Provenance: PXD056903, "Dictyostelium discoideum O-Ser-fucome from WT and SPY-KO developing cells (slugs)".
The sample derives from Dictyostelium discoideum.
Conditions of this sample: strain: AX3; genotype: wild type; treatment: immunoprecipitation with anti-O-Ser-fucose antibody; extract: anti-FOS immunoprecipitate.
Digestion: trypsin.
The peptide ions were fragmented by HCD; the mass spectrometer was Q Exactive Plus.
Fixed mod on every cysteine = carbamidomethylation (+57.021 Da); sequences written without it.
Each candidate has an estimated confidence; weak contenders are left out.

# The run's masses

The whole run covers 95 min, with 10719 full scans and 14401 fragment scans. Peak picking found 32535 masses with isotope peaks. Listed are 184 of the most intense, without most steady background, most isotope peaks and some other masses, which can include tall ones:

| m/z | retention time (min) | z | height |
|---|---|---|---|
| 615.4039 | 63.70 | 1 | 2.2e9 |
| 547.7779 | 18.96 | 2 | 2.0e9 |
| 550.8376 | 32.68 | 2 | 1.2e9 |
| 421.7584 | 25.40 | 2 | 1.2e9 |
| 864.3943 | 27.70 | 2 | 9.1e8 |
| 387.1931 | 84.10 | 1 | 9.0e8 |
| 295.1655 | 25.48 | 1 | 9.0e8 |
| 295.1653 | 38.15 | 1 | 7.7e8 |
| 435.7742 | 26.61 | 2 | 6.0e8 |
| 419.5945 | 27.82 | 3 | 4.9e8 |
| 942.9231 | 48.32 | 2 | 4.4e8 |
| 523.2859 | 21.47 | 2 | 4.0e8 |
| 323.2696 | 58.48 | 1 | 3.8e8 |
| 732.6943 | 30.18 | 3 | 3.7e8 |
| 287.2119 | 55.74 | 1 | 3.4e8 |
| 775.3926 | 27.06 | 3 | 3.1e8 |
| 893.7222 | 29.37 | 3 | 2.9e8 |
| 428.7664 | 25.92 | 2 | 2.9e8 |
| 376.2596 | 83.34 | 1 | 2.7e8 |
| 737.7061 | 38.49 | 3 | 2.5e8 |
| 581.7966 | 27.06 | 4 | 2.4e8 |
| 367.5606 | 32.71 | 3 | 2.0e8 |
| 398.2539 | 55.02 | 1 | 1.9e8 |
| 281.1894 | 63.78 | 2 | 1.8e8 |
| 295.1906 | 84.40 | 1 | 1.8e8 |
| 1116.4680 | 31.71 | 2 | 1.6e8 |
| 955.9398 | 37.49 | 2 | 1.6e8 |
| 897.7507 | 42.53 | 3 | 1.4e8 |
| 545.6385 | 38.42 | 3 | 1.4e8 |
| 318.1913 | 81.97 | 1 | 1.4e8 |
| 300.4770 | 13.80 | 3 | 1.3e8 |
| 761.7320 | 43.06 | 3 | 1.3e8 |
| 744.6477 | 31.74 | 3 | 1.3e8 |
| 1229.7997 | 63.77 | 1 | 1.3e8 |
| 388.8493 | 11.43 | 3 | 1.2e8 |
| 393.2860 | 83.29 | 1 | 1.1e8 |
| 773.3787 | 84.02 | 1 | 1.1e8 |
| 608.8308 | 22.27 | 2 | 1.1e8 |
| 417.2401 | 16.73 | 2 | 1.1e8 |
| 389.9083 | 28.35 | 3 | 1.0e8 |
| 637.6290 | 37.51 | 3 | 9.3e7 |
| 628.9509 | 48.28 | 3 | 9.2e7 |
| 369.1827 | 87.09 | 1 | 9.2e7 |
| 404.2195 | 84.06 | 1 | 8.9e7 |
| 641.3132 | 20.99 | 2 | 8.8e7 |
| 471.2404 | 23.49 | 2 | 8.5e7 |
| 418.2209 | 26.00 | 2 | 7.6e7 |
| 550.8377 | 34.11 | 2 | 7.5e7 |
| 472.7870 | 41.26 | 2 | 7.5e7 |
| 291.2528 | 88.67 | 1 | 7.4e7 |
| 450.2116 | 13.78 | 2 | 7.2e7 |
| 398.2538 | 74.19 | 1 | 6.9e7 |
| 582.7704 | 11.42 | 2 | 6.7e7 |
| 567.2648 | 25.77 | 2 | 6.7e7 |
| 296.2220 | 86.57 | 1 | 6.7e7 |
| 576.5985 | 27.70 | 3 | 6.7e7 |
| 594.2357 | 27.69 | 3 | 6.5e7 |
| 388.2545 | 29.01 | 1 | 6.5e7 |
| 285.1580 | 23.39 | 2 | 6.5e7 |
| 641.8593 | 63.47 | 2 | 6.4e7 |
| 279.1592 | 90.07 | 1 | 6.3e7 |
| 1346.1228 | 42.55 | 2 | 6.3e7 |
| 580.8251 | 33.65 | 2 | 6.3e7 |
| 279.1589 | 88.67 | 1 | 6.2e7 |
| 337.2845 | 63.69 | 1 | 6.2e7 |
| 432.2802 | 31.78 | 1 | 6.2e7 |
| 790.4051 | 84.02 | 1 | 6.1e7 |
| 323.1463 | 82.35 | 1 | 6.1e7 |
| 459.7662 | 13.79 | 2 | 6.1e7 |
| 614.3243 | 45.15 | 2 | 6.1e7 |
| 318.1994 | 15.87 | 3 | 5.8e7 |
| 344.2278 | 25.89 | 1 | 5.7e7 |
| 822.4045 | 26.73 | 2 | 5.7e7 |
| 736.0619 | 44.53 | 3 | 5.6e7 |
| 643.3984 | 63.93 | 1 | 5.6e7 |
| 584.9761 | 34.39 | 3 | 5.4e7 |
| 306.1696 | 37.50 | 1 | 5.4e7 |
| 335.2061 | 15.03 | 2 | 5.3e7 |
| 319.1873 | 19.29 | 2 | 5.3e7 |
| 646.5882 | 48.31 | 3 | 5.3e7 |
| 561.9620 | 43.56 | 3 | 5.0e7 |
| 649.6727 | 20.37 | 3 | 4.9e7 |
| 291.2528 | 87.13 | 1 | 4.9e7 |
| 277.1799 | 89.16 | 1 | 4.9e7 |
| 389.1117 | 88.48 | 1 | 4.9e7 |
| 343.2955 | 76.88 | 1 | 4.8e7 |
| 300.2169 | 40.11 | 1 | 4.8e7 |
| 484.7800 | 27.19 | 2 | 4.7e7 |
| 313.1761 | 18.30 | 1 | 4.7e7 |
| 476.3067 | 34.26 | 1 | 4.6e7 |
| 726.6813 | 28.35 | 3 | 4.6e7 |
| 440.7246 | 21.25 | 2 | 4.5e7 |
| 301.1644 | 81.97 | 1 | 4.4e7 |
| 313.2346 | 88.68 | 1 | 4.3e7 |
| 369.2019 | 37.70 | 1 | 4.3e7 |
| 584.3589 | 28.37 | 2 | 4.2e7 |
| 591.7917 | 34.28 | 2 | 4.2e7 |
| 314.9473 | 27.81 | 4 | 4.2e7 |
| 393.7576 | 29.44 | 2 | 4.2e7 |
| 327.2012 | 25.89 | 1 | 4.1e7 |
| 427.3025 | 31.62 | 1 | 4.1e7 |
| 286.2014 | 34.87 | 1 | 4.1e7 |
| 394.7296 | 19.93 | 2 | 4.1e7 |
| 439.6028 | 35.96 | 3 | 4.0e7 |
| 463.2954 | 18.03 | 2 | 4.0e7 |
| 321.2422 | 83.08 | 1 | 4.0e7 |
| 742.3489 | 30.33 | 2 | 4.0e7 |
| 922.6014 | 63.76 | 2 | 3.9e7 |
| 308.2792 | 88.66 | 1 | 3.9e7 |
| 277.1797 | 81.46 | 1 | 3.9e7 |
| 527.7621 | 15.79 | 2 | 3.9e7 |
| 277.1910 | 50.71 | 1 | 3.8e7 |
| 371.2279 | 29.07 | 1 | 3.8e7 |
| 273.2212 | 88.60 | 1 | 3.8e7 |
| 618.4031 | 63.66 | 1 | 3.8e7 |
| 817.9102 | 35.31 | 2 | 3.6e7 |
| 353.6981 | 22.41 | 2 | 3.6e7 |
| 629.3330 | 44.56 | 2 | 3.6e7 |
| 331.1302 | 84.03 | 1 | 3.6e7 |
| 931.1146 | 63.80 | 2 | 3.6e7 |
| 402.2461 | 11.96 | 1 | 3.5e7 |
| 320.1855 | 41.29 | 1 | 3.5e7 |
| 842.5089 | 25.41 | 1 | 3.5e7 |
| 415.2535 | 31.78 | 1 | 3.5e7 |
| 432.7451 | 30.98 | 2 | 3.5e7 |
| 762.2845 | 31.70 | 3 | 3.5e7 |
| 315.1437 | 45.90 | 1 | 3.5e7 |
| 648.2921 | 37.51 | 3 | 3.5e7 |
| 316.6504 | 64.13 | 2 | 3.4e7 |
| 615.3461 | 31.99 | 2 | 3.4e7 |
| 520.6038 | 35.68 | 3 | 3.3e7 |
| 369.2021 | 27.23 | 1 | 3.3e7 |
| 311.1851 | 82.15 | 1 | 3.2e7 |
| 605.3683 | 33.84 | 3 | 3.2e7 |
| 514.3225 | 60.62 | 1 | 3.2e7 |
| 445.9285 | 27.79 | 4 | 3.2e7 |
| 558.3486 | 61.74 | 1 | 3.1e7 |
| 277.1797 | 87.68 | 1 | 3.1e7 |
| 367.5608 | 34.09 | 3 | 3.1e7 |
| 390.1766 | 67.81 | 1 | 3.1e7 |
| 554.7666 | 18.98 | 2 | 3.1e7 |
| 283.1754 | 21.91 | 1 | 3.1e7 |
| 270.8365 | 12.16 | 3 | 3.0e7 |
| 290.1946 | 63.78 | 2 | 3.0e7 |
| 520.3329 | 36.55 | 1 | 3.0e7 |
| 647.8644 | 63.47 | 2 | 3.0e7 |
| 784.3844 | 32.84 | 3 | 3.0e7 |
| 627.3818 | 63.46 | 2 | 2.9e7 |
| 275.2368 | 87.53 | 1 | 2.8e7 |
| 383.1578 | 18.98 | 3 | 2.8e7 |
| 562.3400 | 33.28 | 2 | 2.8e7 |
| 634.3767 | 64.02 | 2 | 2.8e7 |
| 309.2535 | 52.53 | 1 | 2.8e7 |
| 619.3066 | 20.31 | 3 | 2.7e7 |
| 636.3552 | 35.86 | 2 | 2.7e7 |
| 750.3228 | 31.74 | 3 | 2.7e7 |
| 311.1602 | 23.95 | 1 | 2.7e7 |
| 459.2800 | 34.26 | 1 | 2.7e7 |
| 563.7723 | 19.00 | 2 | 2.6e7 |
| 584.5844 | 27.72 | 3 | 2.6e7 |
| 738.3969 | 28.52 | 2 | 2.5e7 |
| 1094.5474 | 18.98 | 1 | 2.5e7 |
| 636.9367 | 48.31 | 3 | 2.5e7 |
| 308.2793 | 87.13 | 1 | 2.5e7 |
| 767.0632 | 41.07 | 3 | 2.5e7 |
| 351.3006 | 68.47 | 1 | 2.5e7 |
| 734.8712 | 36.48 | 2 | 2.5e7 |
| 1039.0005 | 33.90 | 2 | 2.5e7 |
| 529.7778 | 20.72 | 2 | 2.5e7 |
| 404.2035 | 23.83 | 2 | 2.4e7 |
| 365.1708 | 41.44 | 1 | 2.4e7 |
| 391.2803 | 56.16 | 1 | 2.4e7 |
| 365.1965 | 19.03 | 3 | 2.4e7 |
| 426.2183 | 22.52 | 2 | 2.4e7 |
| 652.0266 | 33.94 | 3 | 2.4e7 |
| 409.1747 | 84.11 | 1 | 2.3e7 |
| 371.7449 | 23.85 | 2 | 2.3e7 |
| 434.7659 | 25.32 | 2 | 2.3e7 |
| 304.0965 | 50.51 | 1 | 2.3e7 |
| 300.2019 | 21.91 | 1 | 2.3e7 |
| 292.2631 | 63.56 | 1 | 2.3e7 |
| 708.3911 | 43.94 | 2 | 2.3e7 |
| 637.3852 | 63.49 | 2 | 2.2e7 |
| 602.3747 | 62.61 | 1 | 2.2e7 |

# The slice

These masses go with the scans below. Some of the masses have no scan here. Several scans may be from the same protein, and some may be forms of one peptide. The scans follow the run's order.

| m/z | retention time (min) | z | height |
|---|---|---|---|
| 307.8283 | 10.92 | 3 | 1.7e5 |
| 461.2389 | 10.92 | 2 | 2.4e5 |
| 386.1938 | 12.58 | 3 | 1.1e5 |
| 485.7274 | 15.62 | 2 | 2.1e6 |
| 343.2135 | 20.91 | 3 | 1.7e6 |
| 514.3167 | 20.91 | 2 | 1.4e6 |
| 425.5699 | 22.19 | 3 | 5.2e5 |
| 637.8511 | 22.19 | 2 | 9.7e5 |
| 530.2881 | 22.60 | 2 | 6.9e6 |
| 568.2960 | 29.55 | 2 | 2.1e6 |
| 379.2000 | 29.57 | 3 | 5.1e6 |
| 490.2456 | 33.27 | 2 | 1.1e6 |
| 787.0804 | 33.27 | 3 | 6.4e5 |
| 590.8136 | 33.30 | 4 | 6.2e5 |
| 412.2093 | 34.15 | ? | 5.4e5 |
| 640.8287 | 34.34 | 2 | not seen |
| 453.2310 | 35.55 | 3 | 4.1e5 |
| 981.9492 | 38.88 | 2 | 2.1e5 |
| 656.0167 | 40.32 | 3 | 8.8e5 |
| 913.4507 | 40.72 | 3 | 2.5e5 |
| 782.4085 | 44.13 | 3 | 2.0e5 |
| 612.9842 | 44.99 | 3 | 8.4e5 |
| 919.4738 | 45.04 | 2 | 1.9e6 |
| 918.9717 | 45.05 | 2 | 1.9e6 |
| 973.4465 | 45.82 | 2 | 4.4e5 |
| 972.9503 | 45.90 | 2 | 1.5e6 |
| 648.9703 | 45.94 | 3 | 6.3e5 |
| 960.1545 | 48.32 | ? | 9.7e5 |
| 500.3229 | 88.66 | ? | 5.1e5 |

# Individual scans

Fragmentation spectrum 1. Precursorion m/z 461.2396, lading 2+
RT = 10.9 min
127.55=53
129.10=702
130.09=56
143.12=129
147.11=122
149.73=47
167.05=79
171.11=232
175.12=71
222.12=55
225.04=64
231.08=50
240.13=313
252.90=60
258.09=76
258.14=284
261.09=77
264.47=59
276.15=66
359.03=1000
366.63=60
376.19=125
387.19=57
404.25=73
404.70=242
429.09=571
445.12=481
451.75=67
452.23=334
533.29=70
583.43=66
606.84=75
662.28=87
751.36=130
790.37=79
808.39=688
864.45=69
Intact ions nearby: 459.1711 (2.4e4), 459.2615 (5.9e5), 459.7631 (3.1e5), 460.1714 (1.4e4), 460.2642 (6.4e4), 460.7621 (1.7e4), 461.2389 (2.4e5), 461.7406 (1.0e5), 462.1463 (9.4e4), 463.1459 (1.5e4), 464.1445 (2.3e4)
Match: LGSMEKEK
Reliability: secure
Close rivals: none close
Assigned peaks: {"y1-H2O": 129.10, "y1-NH3": 130.09, "a2": 143.12, "y1": 147.11, "b2": 171.11, "b3-H2O": 240.13, "b3": 258.14, "ME internal": 261.09, "y2": 276.15, "y6++": 376.19, "EKE internal": 387.19, "y3": 404.25, "y7++": 404.70, "precursor-H2O++": 452.23, "y4": 533.29, "y6": 751.36, "y7-H2O": 790.37, "y7": 808.39}

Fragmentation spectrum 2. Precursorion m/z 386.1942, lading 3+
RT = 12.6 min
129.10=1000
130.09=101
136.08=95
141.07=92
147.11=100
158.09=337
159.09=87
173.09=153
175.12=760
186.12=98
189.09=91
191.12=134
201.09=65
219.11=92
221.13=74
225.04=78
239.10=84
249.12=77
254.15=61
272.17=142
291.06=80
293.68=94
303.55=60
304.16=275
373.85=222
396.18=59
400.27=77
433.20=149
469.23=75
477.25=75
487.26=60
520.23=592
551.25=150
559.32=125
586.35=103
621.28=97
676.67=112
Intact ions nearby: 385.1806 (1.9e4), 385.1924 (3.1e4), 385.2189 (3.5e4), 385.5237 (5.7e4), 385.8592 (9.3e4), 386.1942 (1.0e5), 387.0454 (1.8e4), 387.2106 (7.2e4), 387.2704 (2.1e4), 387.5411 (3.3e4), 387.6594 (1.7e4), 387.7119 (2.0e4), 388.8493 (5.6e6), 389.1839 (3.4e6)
Match: GKTFTTSEER at M+1
Reliability: secure
Close rivals: none close
Assigned peaks: {"y1-NH3": 158.09, "y1": 175.12, "b2": 186.12, "y2": 304.16, "y3": 433.20, "y4": 520.23, "y5": 621.28}

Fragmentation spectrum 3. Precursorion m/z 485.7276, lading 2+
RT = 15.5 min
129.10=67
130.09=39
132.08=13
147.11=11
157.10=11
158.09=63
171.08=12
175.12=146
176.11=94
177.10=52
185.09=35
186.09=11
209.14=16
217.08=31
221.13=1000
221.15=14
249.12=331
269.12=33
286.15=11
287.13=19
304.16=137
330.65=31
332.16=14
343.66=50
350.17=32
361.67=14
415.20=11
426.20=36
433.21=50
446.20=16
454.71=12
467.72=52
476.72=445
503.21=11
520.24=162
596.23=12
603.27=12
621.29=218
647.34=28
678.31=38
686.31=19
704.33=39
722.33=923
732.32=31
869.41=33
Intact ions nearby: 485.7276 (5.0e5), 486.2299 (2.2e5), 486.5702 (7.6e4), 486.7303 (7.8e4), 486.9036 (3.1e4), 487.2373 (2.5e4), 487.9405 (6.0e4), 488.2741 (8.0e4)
Match: TFTTSEER
Reliability: secure
Close rivals: none close
Assigned peaks: {"y1-NH3": 158.09, "y1": 175.12, "SE internal": 217.08, "a2": 221.13, "b2": 249.12, "y2-H2O": 286.15, "y2-NH3": 287.13, "y2": 304.16, "b3-H2O": 332.16, "b3": 350.17, "y6++": 361.67, "y3-H2O": 415.20, "y7-H2O++": 426.20, "y3": 433.21, "precursor-H2O++": 476.72, "y4-NH3": 503.21, "y4": 520.24, "y5-H2O": 603.27, "y5": 621.29, "y6-H2O": 704.33, "y6": 722.33, "y7": 869.41}

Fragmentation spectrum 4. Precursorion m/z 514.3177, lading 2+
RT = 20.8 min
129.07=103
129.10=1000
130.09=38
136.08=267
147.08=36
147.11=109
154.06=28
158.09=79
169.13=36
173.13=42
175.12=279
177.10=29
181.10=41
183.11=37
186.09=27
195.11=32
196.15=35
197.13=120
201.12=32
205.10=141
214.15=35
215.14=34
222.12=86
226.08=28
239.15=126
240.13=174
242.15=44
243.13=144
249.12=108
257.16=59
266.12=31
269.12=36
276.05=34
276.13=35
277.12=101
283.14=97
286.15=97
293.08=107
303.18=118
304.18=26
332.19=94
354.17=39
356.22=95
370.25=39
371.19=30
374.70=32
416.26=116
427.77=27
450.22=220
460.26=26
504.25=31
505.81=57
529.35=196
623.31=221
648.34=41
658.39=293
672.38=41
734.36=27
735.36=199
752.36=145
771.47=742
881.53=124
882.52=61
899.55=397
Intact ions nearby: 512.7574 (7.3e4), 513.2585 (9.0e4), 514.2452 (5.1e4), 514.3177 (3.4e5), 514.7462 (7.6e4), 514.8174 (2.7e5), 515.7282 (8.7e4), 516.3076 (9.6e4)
Match: KQIELIQR
Reliability: secure
Close rivals: none close
Assigned peaks: {"y1-NH3": 158.09, "y1": 175.12, "QI-CO internal": 214.15, "IE-CO internal": 215.14, "b2-H2O": 239.15, "b2-NH3": 240.13, "QI internal": 242.15, "IE internal": 243.13, "b2": 257.16, "y2-NH3": 286.15, "y2": 303.18, "IEL internal": 356.22, "b3": 370.25, "QIE internal": 371.19, "y3": 416.26, "precursor-NH3++": 505.81, "y4": 529.35, "y5": 658.39, "y6": 771.47, "y7-H2O": 881.53}

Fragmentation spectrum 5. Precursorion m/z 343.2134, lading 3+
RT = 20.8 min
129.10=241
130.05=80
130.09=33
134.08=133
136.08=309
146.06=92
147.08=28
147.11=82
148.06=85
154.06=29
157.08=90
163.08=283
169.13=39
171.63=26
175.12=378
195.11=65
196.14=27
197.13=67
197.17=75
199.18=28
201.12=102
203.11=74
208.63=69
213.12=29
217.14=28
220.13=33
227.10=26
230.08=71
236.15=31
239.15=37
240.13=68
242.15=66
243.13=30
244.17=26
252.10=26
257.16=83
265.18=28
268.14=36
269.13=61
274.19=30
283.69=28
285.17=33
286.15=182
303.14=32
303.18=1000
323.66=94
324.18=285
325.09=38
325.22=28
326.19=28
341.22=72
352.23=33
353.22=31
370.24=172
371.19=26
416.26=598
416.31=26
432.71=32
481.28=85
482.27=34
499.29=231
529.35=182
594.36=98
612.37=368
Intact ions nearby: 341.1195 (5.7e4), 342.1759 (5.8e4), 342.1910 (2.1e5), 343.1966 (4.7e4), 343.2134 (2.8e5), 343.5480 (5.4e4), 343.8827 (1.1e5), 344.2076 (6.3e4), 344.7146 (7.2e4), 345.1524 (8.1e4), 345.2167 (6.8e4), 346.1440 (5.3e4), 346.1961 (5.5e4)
The same neutral mass as scan 4, in a different charge state and at about the same time. The peaks in common include that scan's b2, b3, y1, y2, y3 and y4.
Match: KQIELIQR
Reliability: secure
Close rivals: none close
Assigned peaks: {"y1": 175.12, "y3++": 208.63, "y5+++": 220.13, "b2-H2O": 239.15, "b2-NH3": 240.13, "QI internal": 242.15, "IE internal": 243.13, "b2": 257.16, "y4++": 265.18, "y2-H2O": 285.17, "y2-NH3": 286.15, "y2": 303.18, "b3-H2O": 352.23, "b3-NH3": 353.22, "b3": 370.24, "QIE internal": 371.19, "y3": 416.26, "b4-H2O": 481.28, "b4-NH3": 482.27, "b4": 499.29, "y4": 529.35, "b5-H2O": 594.36, "b5": 612.37}

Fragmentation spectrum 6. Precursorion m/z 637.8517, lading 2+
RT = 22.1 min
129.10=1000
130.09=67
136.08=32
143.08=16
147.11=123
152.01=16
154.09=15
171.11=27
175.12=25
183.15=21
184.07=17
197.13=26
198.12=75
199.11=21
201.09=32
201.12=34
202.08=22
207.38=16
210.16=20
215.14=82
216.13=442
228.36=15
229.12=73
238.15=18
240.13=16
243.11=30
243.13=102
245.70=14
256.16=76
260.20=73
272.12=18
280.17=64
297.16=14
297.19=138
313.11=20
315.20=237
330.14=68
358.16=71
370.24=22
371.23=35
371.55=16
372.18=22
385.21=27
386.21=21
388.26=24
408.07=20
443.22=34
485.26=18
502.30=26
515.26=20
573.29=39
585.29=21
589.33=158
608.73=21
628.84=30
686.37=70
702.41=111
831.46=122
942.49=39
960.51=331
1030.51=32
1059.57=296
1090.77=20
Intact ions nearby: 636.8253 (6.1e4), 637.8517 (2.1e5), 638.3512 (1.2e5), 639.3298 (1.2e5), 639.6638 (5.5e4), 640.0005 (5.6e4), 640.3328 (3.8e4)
Match: SKVEEISNQLK
Reliability: secure
Close rivals: none close
Assigned peaks: {"y1-H2O": 129.10, "y1-NH3": 130.09, "y1": 147.11, "SN-H2O internal": 184.07, "b2-H2O": 198.12, "b2-NH3": 199.11, "IS internal": 201.12, "SN internal": 202.08, "EI-CO internal": 215.14, "b2": 216.13, "VE internal": 229.12, "NQ internal": 243.11, "EI internal": 243.13, "y2": 260.20, "b3-H2O": 297.19, "b3": 315.20, "SNQ internal": 330.14, "VEE internal": 358.16, "y3-H2O": 370.24, "y3-NH3": 371.23, "y3": 388.26, "y4": 502.30, "b5": 573.29, "y5": 589.33, "precursor-H2O++": 628.84, "b6": 686.37, "y6": 702.41, "y7": 831.46, "y8-H2O": 942.49, "y8": 960.51, "y9": 1059.57}

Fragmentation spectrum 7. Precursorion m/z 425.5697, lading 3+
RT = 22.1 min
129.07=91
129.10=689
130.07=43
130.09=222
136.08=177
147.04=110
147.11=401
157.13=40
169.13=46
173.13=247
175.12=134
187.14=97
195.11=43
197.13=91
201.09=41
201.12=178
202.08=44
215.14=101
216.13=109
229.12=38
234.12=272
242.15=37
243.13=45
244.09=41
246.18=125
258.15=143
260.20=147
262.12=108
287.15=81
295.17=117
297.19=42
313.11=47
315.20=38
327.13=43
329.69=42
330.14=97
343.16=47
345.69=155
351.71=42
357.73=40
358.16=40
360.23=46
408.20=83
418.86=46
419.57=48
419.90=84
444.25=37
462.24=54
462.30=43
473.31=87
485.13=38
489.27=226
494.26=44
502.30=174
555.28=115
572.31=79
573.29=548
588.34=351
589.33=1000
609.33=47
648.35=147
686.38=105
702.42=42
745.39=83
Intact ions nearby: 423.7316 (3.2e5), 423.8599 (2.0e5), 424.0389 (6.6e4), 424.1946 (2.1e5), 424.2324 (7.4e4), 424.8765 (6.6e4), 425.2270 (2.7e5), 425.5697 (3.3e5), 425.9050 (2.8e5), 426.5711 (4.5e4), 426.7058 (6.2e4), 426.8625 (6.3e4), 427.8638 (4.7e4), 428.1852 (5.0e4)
Same neutral mass as scan 6, at another charge and at about the same time. Recurring here: that scan's b3, b5, b6, y1, y2, y4, y5 and y6.
Match: SKVEEISNQLK
Reliability: secure
Close rivals: none close
Assigned peaks: {"y1-H2O": 129.10, "y1-NH3": 130.09, "y1": 147.11, "IS-CO internal": 173.13, "IS internal": 201.12, "SN internal": 202.08, "EI-CO internal": 215.14, "b2": 216.13, "VE internal": 229.12, "QL internal": 242.15, "EI internal": 243.13, "y2": 260.20, "b5++": 287.15, "y5++": 295.17, "b3-H2O": 297.19, "b3": 315.20, "SNQ internal": 330.14, "y6++": 351.71, "VEE internal": 358.16, "precursor-H2O+++": 419.57, "precursor-NH3+++": 419.90, "b4": 444.25, "y4": 502.30, "b5-H2O": 555.28, "y5-NH3": 572.31, "b5": 573.29, "y5": 589.33, "b6": 686.38, "y6": 702.42}

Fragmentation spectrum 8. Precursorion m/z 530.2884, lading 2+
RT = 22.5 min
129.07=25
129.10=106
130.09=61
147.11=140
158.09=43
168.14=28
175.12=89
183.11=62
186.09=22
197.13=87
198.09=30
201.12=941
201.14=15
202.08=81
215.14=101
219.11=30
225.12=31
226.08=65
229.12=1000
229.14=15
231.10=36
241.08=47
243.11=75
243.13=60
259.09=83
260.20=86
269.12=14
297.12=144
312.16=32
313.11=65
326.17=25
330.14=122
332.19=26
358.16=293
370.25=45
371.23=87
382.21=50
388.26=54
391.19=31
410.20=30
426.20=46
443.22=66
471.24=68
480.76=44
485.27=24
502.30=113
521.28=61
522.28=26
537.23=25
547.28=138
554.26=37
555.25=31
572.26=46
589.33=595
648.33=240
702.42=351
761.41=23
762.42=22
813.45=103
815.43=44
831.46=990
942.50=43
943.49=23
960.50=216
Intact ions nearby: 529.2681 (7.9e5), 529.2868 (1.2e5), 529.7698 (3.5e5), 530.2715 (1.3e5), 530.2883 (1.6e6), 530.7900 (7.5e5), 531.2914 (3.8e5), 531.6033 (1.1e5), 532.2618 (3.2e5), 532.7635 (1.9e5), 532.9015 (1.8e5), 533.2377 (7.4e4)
Compared with scan 7, the neutral mass is about 215.13 Da lighter. Shared peaks include scan 7's y1, y2, y4, y5 and y6. Shifted by that mass: that scan's b4 to 229.12 (b2 here), b5 to 358.16 (b3 here), b6 to 471.24 (b4 here).
Match: VEEISNQLK
Reliability: secure
Close rivals: none close
Assigned peaks: {"y1-H2O": 129.10, "y1-NH3": 130.09, "y1": 147.11, "a2": 201.12, "SN internal": 202.08, "EI-CO internal": 215.14, "EI-H2O internal": 225.12, "b2": 229.12, "EE-CO internal": 231.10, "EE-H2O internal": 241.08, "NQ internal": 243.11, "EI internal": 243.13, "EE internal": 259.09, "y2": 260.20, "SNQ internal": 330.14, "b3": 358.16, "y3-H2O": 370.25, "y3-NH3": 371.23, "y3": 388.26, "ISNQ internal": 443.22, "b4": 471.24, "y8++": 480.76, "y4-NH3": 485.27, "y4": 502.30, "precursor-H2O++": 521.28, "y5": 589.33, "y6": 702.42, "y7-H2O": 813.45, "y7": 831.46, "y8-H2O": 942.50, "y8": 960.50}

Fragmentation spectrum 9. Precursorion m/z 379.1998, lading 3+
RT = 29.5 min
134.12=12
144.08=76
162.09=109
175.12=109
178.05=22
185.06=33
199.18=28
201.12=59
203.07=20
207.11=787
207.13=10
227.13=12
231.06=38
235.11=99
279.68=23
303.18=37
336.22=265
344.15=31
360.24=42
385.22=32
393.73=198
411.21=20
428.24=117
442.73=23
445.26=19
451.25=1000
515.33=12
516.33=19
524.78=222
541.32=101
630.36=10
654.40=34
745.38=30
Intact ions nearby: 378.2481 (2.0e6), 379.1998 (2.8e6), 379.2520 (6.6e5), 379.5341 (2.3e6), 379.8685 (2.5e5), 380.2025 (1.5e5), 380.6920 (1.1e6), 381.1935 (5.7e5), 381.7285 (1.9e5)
Match: SFDDLINRR
Reliability: secure
Close rivals: none close
Assigned peaks: {"y1": 175.12, "DD-CO internal": 203.07, "a2": 207.11, "DD internal": 231.06, "b2": 235.11, "y4++": 279.68, "y5++": 336.22, "DDL internal": 344.15, "y6-NH3++": 385.22, "y6++": 393.73, "y3-NH3": 428.24, "y7-NH3++": 442.73, "y3": 445.26, "y7++": 451.25, "y8++": 524.78, "y4-NH3": 541.32, "y5-NH3": 654.40}

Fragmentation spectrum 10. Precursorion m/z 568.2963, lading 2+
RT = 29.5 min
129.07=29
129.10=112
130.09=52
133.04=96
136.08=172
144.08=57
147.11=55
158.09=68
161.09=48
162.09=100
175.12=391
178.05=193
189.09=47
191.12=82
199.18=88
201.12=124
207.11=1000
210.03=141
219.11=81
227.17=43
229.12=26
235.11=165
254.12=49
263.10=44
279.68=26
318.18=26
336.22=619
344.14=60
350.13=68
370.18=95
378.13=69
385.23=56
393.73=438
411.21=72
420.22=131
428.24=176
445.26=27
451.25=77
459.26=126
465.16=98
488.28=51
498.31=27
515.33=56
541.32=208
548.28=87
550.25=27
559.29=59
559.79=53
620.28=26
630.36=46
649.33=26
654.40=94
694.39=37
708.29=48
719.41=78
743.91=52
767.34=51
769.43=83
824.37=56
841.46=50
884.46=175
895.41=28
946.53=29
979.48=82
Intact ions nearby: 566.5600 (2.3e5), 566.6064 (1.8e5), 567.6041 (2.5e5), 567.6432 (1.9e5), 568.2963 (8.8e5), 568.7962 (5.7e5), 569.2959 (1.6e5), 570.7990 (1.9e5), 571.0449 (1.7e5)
Same neutral mass as scan 9, at another charge and at about the same time. The peaks in common include scan 9's b2, y1, y3, y4++, y5++, y6++ and y7++.
Match: SFDDLINRR
Reliability: secure
Close rivals: none close
Assigned peaks: {"y1-NH3": 158.09, "y1": 175.12, "LI-CO internal": 199.18, "DL-CO internal": 201.12, "a2": 207.11, "LI internal": 227.17, "DL internal": 229.12, "b2": 235.11, "FD internal": 263.10, "y4++": 279.68, "y5++": 336.22, "DDL internal": 344.14, "b3": 350.13, "FDD internal": 378.13, "y6++": 393.73, "y3-NH3": 428.24, "y3": 445.26, "y7++": 451.25, "b4": 465.16, "y4-NH3": 541.32, "precursor-H2O++": 559.29, "precursor-NH3++": 559.79, "y5-NH3": 654.40, "y6-NH3": 769.43, "y7-NH3": 884.46}

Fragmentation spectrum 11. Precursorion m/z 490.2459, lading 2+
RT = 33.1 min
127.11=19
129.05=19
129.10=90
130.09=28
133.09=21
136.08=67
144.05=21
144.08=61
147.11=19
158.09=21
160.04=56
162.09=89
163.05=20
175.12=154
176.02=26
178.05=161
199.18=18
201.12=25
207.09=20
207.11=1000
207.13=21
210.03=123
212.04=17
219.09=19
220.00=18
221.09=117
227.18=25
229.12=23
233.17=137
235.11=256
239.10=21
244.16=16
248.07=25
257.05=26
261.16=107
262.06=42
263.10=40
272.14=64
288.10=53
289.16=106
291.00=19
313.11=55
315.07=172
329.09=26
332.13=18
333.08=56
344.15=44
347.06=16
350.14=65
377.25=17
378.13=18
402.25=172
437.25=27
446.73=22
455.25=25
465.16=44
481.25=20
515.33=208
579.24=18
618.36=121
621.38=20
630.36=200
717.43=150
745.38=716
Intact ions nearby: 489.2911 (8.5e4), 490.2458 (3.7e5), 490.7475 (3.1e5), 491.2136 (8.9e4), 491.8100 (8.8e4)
Compared with scan 9, this peptide measures about 156.10 Da lighter. Shared peaks include scan 9's b2 and y1. Moved by the same mass, divided by the ion's charge: that scan's y3 to 289.16 (y2 here), y8++ to 446.73 (y7++ here).
Match: SFDDLINR
Reliability: secure
Close rivals: none close
Assigned peaks: {"y1-NH3": 158.09, "y1": 175.12, "LI-CO internal": 199.18, "DL-CO internal": 201.12, "a2": 207.11, "LI internal": 227.18, "DL internal": 229.12, "b2": 235.11, "FD internal": 263.10, "y2-NH3": 272.14, "y2": 289.16, "b3-H2O": 332.13, "DDL internal": 344.15, "b3": 350.14, "FDD internal": 378.13, "y3": 402.25, "y7++": 446.73, "b4": 465.16, "y4": 515.33, "y5": 630.36, "y6": 745.38}

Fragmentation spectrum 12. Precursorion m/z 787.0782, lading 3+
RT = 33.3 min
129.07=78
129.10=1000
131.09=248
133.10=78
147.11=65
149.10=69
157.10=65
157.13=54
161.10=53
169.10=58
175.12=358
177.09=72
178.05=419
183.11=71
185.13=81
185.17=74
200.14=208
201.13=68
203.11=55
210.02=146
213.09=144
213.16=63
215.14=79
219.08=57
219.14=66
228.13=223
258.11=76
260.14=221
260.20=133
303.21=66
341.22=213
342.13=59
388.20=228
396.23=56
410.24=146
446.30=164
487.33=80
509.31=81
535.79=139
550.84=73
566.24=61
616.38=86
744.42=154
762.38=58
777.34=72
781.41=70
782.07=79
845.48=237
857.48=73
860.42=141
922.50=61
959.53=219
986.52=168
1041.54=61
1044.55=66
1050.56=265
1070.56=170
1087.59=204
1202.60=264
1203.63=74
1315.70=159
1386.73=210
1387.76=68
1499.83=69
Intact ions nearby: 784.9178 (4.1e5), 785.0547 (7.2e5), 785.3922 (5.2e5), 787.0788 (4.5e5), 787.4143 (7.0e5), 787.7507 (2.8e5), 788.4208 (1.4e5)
Match: MKQEETIIALDQNTQEALKR
Reliability: secure
Close rivals: none close
Assigned peaks: {"IA-CO internal": 157.13, "y1": 175.12, "IA internal": 185.13, "y3-NH3++": 200.14, "TI internal": 215.14, "QE internal": 258.11, "b2": 260.14, "y2": 303.21, "b3": 388.20, "y4": 487.33, "y9-NH3++": 535.79, "y5": 616.38, "y6": 744.42, "precursor-NH3+++": 781.41, "y7": 845.48, "y15++": 857.48, "b7": 860.42, "y8": 959.53, "y17++": 986.52, "y18-H2O++": 1041.54, "b9": 1044.55, "y18++": 1050.56, "y9-NH3": 1070.56, "y9": 1087.59, "y10": 1202.60, "y11": 1315.70, "y12": 1386.73, "y13": 1499.83}

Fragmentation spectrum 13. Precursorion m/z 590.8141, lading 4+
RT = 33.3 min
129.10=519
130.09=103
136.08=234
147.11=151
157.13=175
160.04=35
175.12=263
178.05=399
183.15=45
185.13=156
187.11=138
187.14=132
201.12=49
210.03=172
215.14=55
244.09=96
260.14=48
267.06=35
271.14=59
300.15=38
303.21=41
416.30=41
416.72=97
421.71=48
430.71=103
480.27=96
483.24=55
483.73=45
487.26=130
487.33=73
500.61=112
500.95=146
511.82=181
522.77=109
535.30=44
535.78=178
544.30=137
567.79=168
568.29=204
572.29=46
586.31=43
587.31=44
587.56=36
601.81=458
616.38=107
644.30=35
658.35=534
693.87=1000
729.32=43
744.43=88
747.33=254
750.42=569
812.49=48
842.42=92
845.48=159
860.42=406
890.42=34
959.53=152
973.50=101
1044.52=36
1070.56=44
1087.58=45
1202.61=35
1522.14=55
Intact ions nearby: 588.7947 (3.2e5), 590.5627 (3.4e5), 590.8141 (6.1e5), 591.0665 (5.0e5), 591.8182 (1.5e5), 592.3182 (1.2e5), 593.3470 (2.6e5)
Match: MKQEETIIALDQNTQEALKR at M+1
Reliability: secure
Close rivals: none close
Assigned peaks: {"IA-CO internal": 157.13, "y1": 175.12, "IA internal": 185.13, "TI-CO internal": 187.14, "TI internal": 215.14, "DQ internal": 244.09, "b2": 260.14, "ALD internal": 300.15, "y2": 303.21, "y3": 416.30, "b7-H2O++": 421.71, "b7++": 430.71, "y8++": 480.27, "b8++": 487.26, "y4": 487.33, "y13+++": 500.61, "y13+++ M+1": 500.95, "b9++": 522.77, "y9-H2O++": 535.30, "y9-NH3++": 535.78, "y9++": 544.30, "precursor-NH3++++": 586.31, "y10++": 601.81, "y5": 616.38, "y11++": 658.35, "y12++": 693.87, "b6-H2O": 729.32, "y6": 744.43, "b6": 747.33, "y13++": 750.42, "b7-H2O": 842.42, "y7": 845.48, "b7": 860.42, "y8": 959.53, "b8": 973.50, "y9-NH3": 1070.56, "y9": 1087.58, "y10": 1202.61}

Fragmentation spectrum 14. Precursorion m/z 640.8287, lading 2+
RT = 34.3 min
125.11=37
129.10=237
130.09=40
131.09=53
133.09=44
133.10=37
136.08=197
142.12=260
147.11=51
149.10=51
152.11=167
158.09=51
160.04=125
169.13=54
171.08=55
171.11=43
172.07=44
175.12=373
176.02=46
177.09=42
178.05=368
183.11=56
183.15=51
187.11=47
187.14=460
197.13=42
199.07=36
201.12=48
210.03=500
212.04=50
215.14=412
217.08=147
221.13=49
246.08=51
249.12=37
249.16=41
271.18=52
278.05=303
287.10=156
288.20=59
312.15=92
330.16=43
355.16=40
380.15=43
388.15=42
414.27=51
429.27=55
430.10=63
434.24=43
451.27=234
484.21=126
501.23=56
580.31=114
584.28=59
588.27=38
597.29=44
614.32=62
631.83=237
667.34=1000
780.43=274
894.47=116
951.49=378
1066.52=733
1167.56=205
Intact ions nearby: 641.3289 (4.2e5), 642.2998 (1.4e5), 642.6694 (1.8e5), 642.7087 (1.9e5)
Match: LTDGNISEYIR
Reliability: secure
Close rivals: none close
Assigned peaks: {"immonium Y": 136.08, "y1-NH3": 158.09, "GN internal": 172.07, "y1": 175.12, "IS-H2O internal": 183.11, "a2": 187.14, "b2-H2O": 197.13, "TD-H2O internal": 199.07, "IS internal": 201.12, "b2": 215.14, "TD internal": 217.08, "y2-NH3": 271.18, "DGN internal": 287.10, "y2": 288.20, "b3-H2O": 312.15, "b3": 330.16, "SEY internal": 380.15, "TDGN internal": 388.15, "y3-NH3": 434.24, "y3": 451.27, "b5-NH3": 484.21, "b5": 501.23, "y4": 580.31, "y10++": 584.28, "b6-NH3": 597.29, "b6": 614.32, "precursor-H2O++": 631.83, "y5": 667.34, "y6": 780.43, "y7": 894.47, "y8": 951.49, "y9": 1066.52, "y10": 1167.56}

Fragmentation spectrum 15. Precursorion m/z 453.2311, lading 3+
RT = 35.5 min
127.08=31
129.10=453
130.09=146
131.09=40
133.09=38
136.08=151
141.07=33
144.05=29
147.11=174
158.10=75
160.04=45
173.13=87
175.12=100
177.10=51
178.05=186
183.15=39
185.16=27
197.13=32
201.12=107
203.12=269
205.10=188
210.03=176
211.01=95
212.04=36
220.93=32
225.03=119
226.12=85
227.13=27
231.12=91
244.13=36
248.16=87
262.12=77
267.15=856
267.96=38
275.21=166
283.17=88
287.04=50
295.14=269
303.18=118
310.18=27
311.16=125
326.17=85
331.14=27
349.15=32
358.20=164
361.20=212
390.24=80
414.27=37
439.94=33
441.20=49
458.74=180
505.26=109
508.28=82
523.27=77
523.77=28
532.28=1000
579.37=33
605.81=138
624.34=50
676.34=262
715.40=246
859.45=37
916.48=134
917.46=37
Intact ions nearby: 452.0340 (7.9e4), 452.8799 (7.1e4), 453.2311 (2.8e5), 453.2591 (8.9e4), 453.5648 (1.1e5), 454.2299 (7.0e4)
Match: FFFGGSPLDDKK
Reliability: secure
Close rivals: none close
Assigned peaks: {"y1-H2O": 129.10, "y1-NH3": 130.09, "y1": 147.11, "FG-CO internal": 177.10, "FG internal": 205.10, "y4-H2O++": 244.13, "FGG internal": 262.12, "a2": 267.15, "y2": 275.21, "b2": 295.14, "PLD internal": 326.17, "y6++": 358.20, "y3": 390.24, "PLDD internal": 441.20, "y9++": 458.74, "y4": 505.26, "y10-H2O++": 523.27, "y10-NH3++": 523.77, "y10++": 532.28, "y11++": 605.81, "y6": 715.40, "y8": 859.45, "y9": 916.48}

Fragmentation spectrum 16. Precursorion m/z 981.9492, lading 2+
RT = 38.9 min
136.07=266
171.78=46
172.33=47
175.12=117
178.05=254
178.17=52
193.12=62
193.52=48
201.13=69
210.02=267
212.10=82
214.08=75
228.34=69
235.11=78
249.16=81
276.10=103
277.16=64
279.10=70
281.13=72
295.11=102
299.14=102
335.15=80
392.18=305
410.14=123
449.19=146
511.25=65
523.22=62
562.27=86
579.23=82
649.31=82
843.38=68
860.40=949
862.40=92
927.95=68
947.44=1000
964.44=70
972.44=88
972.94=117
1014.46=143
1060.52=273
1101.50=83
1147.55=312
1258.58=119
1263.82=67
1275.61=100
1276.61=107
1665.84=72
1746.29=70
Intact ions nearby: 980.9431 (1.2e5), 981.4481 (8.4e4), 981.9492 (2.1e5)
Match: LYDFM[Oxidation]QSISPNSLNCR at M+2
Reliability: secure
Close rivals: none close
Assigned peaks: {"immonium Y": 136.07, "y1": 175.12, "PN internal": 212.10, "a2": 249.16, "M[Oxidation]Q internal": 276.10, "b2": 277.16, "YD internal": 279.10, "SPN-H2O internal": 281.13, "FM[Oxidation] internal": 295.11, "SPN internal": 299.14, "y2": 335.15, "b3": 392.18, "DFM[Oxidation] internal": 410.14, "y3": 449.19, "y4": 562.27, "y5": 649.31, "y7-NH3": 843.38, "y7": 860.40, "y8": 947.44, "precursor-NH3++": 972.44, "precursor-NH3++ M+1": 972.94, "b8": 1014.46, "y9": 1060.52, "b9": 1101.50, "y10": 1147.55, "y11-NH3": 1258.58, "y11": 1275.61, "y11 M+1": 1276.61}

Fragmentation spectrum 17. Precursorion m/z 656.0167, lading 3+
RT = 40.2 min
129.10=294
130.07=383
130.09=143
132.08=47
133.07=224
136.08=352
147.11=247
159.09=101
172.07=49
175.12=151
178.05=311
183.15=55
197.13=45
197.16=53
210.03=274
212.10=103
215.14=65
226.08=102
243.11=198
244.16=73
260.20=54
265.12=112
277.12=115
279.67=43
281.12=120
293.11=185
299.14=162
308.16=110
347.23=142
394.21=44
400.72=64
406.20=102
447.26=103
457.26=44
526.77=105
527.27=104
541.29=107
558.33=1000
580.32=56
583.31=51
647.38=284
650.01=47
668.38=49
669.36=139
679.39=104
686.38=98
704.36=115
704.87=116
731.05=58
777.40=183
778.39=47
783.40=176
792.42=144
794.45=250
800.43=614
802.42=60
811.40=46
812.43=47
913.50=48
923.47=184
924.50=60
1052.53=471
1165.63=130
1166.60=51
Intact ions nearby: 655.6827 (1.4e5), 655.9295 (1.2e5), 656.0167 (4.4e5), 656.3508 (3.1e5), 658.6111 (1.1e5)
Match: KIYELFEEINQPNSIK at M+1
Reliability: secure
Close rivals: none close
Assigned peaks: {"y1-H2O": 129.10, "y1-NH3": 130.09, "immonium Y": 136.08, "y1": 147.11, "PN internal": 212.10, "NQ internal": 243.11, "y2": 260.20, "YE-CO internal": 265.12, "FE internal": 277.12, "y5++": 279.67, "PNS-H2O internal": 281.12, "YE internal": 293.11, "PNS internal": 299.14, "y3": 347.23, "y7++": 400.72, "IYE internal": 406.20, "y8++": 457.26, "b8++": 526.77, "y5-NH3": 541.29, "y5": 558.33, "b9++": 583.31, "b5": 647.38, "precursor-NH3+++": 650.01, "y6-H2O": 668.38, "y6-NH3": 669.36, "y6": 686.38, "b11++": 704.36, "b11++ M+1": 704.87, "y7-NH3": 783.40, "b6": 794.45, "y7": 800.43, "y8": 913.50, "b7": 923.47, "b8": 1052.53, "b9": 1165.63}

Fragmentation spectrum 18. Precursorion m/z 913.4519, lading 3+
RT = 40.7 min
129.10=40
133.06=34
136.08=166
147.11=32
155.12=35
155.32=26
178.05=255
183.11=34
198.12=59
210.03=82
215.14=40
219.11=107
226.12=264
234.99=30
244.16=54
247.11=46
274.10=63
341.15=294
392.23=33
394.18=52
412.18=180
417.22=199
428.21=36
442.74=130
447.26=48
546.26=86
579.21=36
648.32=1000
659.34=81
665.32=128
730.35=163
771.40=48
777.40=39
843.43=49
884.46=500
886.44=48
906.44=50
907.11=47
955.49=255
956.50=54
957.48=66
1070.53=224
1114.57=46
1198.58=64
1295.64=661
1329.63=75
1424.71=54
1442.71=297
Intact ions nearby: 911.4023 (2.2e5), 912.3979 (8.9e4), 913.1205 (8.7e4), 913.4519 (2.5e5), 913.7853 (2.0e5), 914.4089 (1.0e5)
Match: unknown

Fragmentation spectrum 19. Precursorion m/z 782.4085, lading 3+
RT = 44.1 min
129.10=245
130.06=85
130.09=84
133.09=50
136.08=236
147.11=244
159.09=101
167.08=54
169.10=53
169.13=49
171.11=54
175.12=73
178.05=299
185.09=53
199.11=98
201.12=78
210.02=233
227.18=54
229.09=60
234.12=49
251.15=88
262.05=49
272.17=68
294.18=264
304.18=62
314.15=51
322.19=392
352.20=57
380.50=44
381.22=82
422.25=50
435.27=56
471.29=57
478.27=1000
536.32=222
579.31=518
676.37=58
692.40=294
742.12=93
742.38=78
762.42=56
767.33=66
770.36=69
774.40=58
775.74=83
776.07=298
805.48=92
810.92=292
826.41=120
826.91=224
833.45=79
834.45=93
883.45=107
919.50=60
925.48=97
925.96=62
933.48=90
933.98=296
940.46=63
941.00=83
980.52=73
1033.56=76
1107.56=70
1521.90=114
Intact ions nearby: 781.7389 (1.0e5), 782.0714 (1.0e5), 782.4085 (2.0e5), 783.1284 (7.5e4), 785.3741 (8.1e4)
Match: AIHLTPEAFSDQNNLLTPSFK at M+2
Reliability: secure
Close rivals: none close
Assigned peaks: {"y1-H2O": 129.10, "y1-NH3": 130.09, "y1": 147.11, "PS-H2O internal": 167.08, "TP-CO internal": 171.11, "PS internal": 185.09, "TP internal": 199.11, "LL internal": 227.18, "NN internal": 229.09, "IH internal": 251.15, "y2": 294.18, "b3-H2O": 304.18, "b3": 322.19, "HLT internal": 352.20, "y3": 381.22, "b4": 435.27, "y4": 478.27, "b5": 536.32, "y5": 579.31, "y6": 692.40, "b7": 762.42, "precursor-H2O+++": 775.74, "precursor-NH3+++": 776.07, "y7": 805.48, "b15++": 826.41, "b15++ M+1": 826.91, "b8": 833.45, "b8 M+1": 834.45, "b17++": 933.48, "b17++ M+1": 933.98, "b9": 980.52, "y9": 1033.56}

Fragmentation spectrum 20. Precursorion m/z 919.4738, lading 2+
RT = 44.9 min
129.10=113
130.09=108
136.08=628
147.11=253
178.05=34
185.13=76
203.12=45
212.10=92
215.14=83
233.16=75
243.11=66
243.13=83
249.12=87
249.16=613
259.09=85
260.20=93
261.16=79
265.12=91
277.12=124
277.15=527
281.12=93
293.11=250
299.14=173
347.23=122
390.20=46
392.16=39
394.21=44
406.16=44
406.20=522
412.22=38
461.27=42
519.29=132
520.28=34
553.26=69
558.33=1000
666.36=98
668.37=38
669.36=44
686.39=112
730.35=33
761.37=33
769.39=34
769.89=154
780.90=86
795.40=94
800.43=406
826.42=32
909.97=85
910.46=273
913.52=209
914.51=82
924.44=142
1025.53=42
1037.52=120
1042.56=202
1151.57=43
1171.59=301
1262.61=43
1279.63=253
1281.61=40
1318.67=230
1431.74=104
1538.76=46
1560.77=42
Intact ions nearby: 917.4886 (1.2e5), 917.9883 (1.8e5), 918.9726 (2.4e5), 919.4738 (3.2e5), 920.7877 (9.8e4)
Match: IYELFEEINQPNSIK at M+1
Reliability: secure
Close rivals: none close
Assigned peaks: {"y1-H2O": 129.10, "y1-NH3": 130.09, "immonium Y": 136.08, "y1": 147.11, "PN internal": 212.10, "EL-CO internal": 215.14, "LF-CO internal": 233.16, "NQ internal": 243.11, "EL internal": 243.13, "FE-CO internal": 249.12, "a2": 249.16, "EE internal": 259.09, "y2": 260.20, "LF internal": 261.16, "YE-CO internal": 265.12, "FE internal": 277.12, "b2": 277.15, "PNS-H2O internal": 281.12, "YE internal": 293.11, "PNS internal": 299.14, "y3": 347.23, "ELF internal": 390.20, "b3": 406.20, "PNSI internal": 412.22, "y4": 461.27, "YELF internal": 553.26, "y5": 558.33, "b5": 666.36, "y6-H2O": 668.37, "y6-NH3": 669.36, "y6": 686.39, "y13++": 780.90, "b6": 795.40, "y7": 800.43, "precursor-H2O++": 909.97, "precursor-NH3++": 910.46, "y8": 913.52, "b7": 924.44, "y9-NH3": 1025.53, "b8": 1037.52, "y9": 1042.56, "b9": 1151.57, "y10": 1171.59, "b10-NH3": 1262.61, "b10": 1279.63, "y11": 1318.67, "y12": 1431.74, "y13": 1560.77}

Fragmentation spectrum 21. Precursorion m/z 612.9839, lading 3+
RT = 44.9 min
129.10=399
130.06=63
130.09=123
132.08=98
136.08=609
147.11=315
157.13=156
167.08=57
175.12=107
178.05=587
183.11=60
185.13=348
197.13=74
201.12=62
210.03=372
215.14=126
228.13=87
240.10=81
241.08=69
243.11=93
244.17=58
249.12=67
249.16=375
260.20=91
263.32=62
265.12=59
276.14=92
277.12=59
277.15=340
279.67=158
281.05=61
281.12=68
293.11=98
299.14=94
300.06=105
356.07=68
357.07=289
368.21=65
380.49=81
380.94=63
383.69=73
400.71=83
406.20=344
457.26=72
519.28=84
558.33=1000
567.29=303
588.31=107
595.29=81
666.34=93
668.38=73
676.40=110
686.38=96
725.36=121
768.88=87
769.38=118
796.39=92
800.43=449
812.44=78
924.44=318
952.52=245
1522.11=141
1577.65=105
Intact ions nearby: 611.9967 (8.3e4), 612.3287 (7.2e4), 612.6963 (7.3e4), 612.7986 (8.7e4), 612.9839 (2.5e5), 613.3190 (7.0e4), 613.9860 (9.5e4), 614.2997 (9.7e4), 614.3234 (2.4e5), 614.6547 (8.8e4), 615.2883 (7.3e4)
Match: IYELFEEINQPNSIK
Reliability: secure
Close rivals: none close
Assigned peaks: {"y1-H2O": 129.10, "y1-NH3": 130.09, "immonium Y": 136.08, "y1": 147.11, "SI-H2O internal": 183.11, "SI internal": 201.12, "IN internal": 228.13, "NQ internal": 243.11, "FE-CO internal": 249.12, "a2": 249.16, "y2": 260.20, "YE-CO internal": 265.12, "FE internal": 277.12, "b2": 277.15, "y5++": 279.67, "PNS-H2O internal": 281.12, "YE internal": 293.11, "PNS internal": 299.14, "y7++": 400.71, "b3": 406.20, "y8++": 457.26, "b4": 519.28, "y5": 558.33, "b5": 666.34, "y6-H2O": 668.38, "y6": 686.38, "y7": 800.43, "b7": 924.44}

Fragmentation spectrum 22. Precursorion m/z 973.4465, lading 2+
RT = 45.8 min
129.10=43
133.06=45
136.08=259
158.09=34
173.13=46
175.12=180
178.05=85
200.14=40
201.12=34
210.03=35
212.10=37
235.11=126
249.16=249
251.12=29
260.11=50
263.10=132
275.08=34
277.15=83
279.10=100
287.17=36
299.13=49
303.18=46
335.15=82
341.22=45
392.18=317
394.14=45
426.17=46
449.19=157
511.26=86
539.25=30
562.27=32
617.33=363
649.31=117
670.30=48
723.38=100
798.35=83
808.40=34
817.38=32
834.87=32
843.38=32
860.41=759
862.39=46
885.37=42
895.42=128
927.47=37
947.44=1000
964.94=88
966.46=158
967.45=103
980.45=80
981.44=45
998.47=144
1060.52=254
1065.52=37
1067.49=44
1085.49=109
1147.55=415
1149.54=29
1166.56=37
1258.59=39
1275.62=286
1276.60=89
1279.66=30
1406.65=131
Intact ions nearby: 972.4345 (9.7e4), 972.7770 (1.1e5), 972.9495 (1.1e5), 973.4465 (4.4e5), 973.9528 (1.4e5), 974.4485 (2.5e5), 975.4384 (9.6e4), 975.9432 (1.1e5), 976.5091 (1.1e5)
Match: LYDFMQSISPNSLNCR at M+1
Reliability: probable
Close rivals: none close
Assigned peaks: {"immonium Y": 136.08, "y1-NH3": 158.09, "SI-CO internal": 173.13, "y1": 175.12, "SI internal": 201.12, "PN internal": 212.10, "DF-CO internal": 235.11, "a2": 249.16, "MQ internal": 260.11, "DF internal": 263.10, "NC internal": 275.08, "b2": 277.15, "YD internal": 279.10, "SPN internal": 299.13, "y2": 335.15, "b3": 392.18, "DFM internal": 394.14, "YDF internal": 426.17, "y3": 449.19, "a4": 511.26, "b4": 539.25, "y4": 562.27, "y5": 649.31, "b5": 670.30, "b6": 798.35, "y14++": 834.87, "y7-NH3": 843.38, "y7": 860.41, "b7": 885.37, "y8": 947.44, "b8-H2O": 980.45, "b8-NH3": 981.44, "b8": 998.47, "y9": 1060.52, "b9-H2O": 1067.49, "b9": 1085.49, "y10": 1147.55, "y11-NH3": 1258.59, "y11": 1275.62, "y12": 1406.65}

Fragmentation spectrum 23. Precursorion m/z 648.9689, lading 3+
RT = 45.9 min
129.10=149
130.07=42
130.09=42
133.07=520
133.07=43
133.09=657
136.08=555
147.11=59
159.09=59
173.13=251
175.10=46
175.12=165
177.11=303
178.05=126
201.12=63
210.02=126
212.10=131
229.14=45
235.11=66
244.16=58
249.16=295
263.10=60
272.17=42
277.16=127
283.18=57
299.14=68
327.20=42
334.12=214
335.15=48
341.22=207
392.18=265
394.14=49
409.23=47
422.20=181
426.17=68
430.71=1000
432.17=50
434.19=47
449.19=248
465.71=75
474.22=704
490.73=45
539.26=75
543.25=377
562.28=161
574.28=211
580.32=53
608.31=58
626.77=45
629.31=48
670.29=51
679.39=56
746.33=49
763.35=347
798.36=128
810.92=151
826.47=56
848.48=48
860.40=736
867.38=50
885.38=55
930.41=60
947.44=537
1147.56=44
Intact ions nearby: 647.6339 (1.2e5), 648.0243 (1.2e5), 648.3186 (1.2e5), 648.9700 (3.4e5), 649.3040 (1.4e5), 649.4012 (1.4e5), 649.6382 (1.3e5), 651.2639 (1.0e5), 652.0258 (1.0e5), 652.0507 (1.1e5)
Match: LYDFMQSISPNSLNCR
Reliability: secure
Close rivals: none close
Assigned peaks: {"immonium Y": 136.08, "SI-CO internal": 173.13, "y1": 175.12, "SI internal": 201.12, "PN internal": 212.10, "DF-CO internal": 235.11, "a2": 249.16, "DF internal": 263.10, "b2": 277.16, "SPN internal": 299.14, "y2": 335.15, "b3": 392.18, "DFM internal": 394.14, "y7-NH3++": 422.20, "YDF internal": 426.17, "y7++": 430.71, "y3-NH3": 432.17, "y3": 449.19, "y8-NH3++": 465.71, "y8++": 474.22, "b4": 539.26, "y4": 562.28, "y10++": 574.28, "y11-H2O++": 629.31, "b5": 670.29, "y6-NH3": 746.33, "y6": 763.35, "b6": 798.36, "y7": 860.40, "b7-H2O": 867.38, "b7": 885.38, "y8-NH3": 930.41, "y8": 947.44, "y10": 1147.56}

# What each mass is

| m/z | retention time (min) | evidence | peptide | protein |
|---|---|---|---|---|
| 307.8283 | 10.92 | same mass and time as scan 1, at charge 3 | LGSMEKEK | nup54 |
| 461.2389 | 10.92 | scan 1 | LGSMEKEK | nup54 |
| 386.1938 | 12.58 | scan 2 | GKTFTTSEER at M+1 | nup54 |
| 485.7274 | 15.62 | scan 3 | TFTTSEER | nup54 |
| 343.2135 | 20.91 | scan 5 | KQIELIQR | nup54 |
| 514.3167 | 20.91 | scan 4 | KQIELIQR | nup54 |
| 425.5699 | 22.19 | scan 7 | SKVEEISNQLK | nup54 |
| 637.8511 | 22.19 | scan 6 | SKVEEISNQLK | nup54 |
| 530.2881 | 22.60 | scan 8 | VEEISNQLK | nup54 |
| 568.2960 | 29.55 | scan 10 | SFDDLINRR | nup54 |
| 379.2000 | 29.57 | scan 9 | SFDDLINRR | nup54 |
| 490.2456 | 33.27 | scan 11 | SFDDLINR | nup54 |
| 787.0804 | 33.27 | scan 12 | MKQEETIIALDQNTQEALKR | nup54 |
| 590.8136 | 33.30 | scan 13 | MKQEETIIALDQNTQEALKR at M+1 | nup54 |
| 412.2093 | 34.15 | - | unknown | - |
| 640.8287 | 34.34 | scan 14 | LTDGNISEYIR | Ubiquitin-like domain-containing protein (Q86K69) |
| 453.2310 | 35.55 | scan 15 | FFFGGSPLDDKK | Ubiquitin-like domain-containing protein (Q86K69) |
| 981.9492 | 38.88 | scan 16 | LYDFM[Oxidation]QSISPNSLNCR at M+2 | nup54 |
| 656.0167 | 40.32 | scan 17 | KIYELFEEINQPNSIK at M+1 | nup54 |
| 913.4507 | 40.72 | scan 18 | unknown | - |
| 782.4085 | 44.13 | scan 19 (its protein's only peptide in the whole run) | AIHLTPEAFSDQNNLLTPSFK at M+2 | fcsB (rests on one peptide) |
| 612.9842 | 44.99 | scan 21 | IYELFEEINQPNSIK | nup54 |
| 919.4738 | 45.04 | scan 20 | IYELFEEINQPNSIK at M+1 | nup54 |
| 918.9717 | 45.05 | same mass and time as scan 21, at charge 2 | IYELFEEINQPNSIK | nup54 |
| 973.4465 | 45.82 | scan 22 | LYDFMQSISPNSLNCR at M+1 | nup54 |
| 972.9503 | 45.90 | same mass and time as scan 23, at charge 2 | LYDFMQSISPNSLNCR | nup54 |
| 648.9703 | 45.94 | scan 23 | LYDFMQSISPNSLNCR | nup54 |
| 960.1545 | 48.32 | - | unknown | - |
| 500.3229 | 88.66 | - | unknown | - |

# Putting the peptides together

- Scans 1, 2, 3, 4, 5, 6, 7, 8, 9, 10, 11, 12, 13, 16, 17, 20, 21, 22 and 23: 12 peptides of Nuclear pore complex protein nup54 (nup54, Q55BX5). These scans cover residues 204-219, 270-298, 320-327, 342-351 and 355-389 of its 440 residues.
- Scans 14 and 15: 2 peptides of Ubiquitin-like domain-containing protein (DDB_G0277189, Q86K69). These scans cover residues 37-59 of its 122 residues.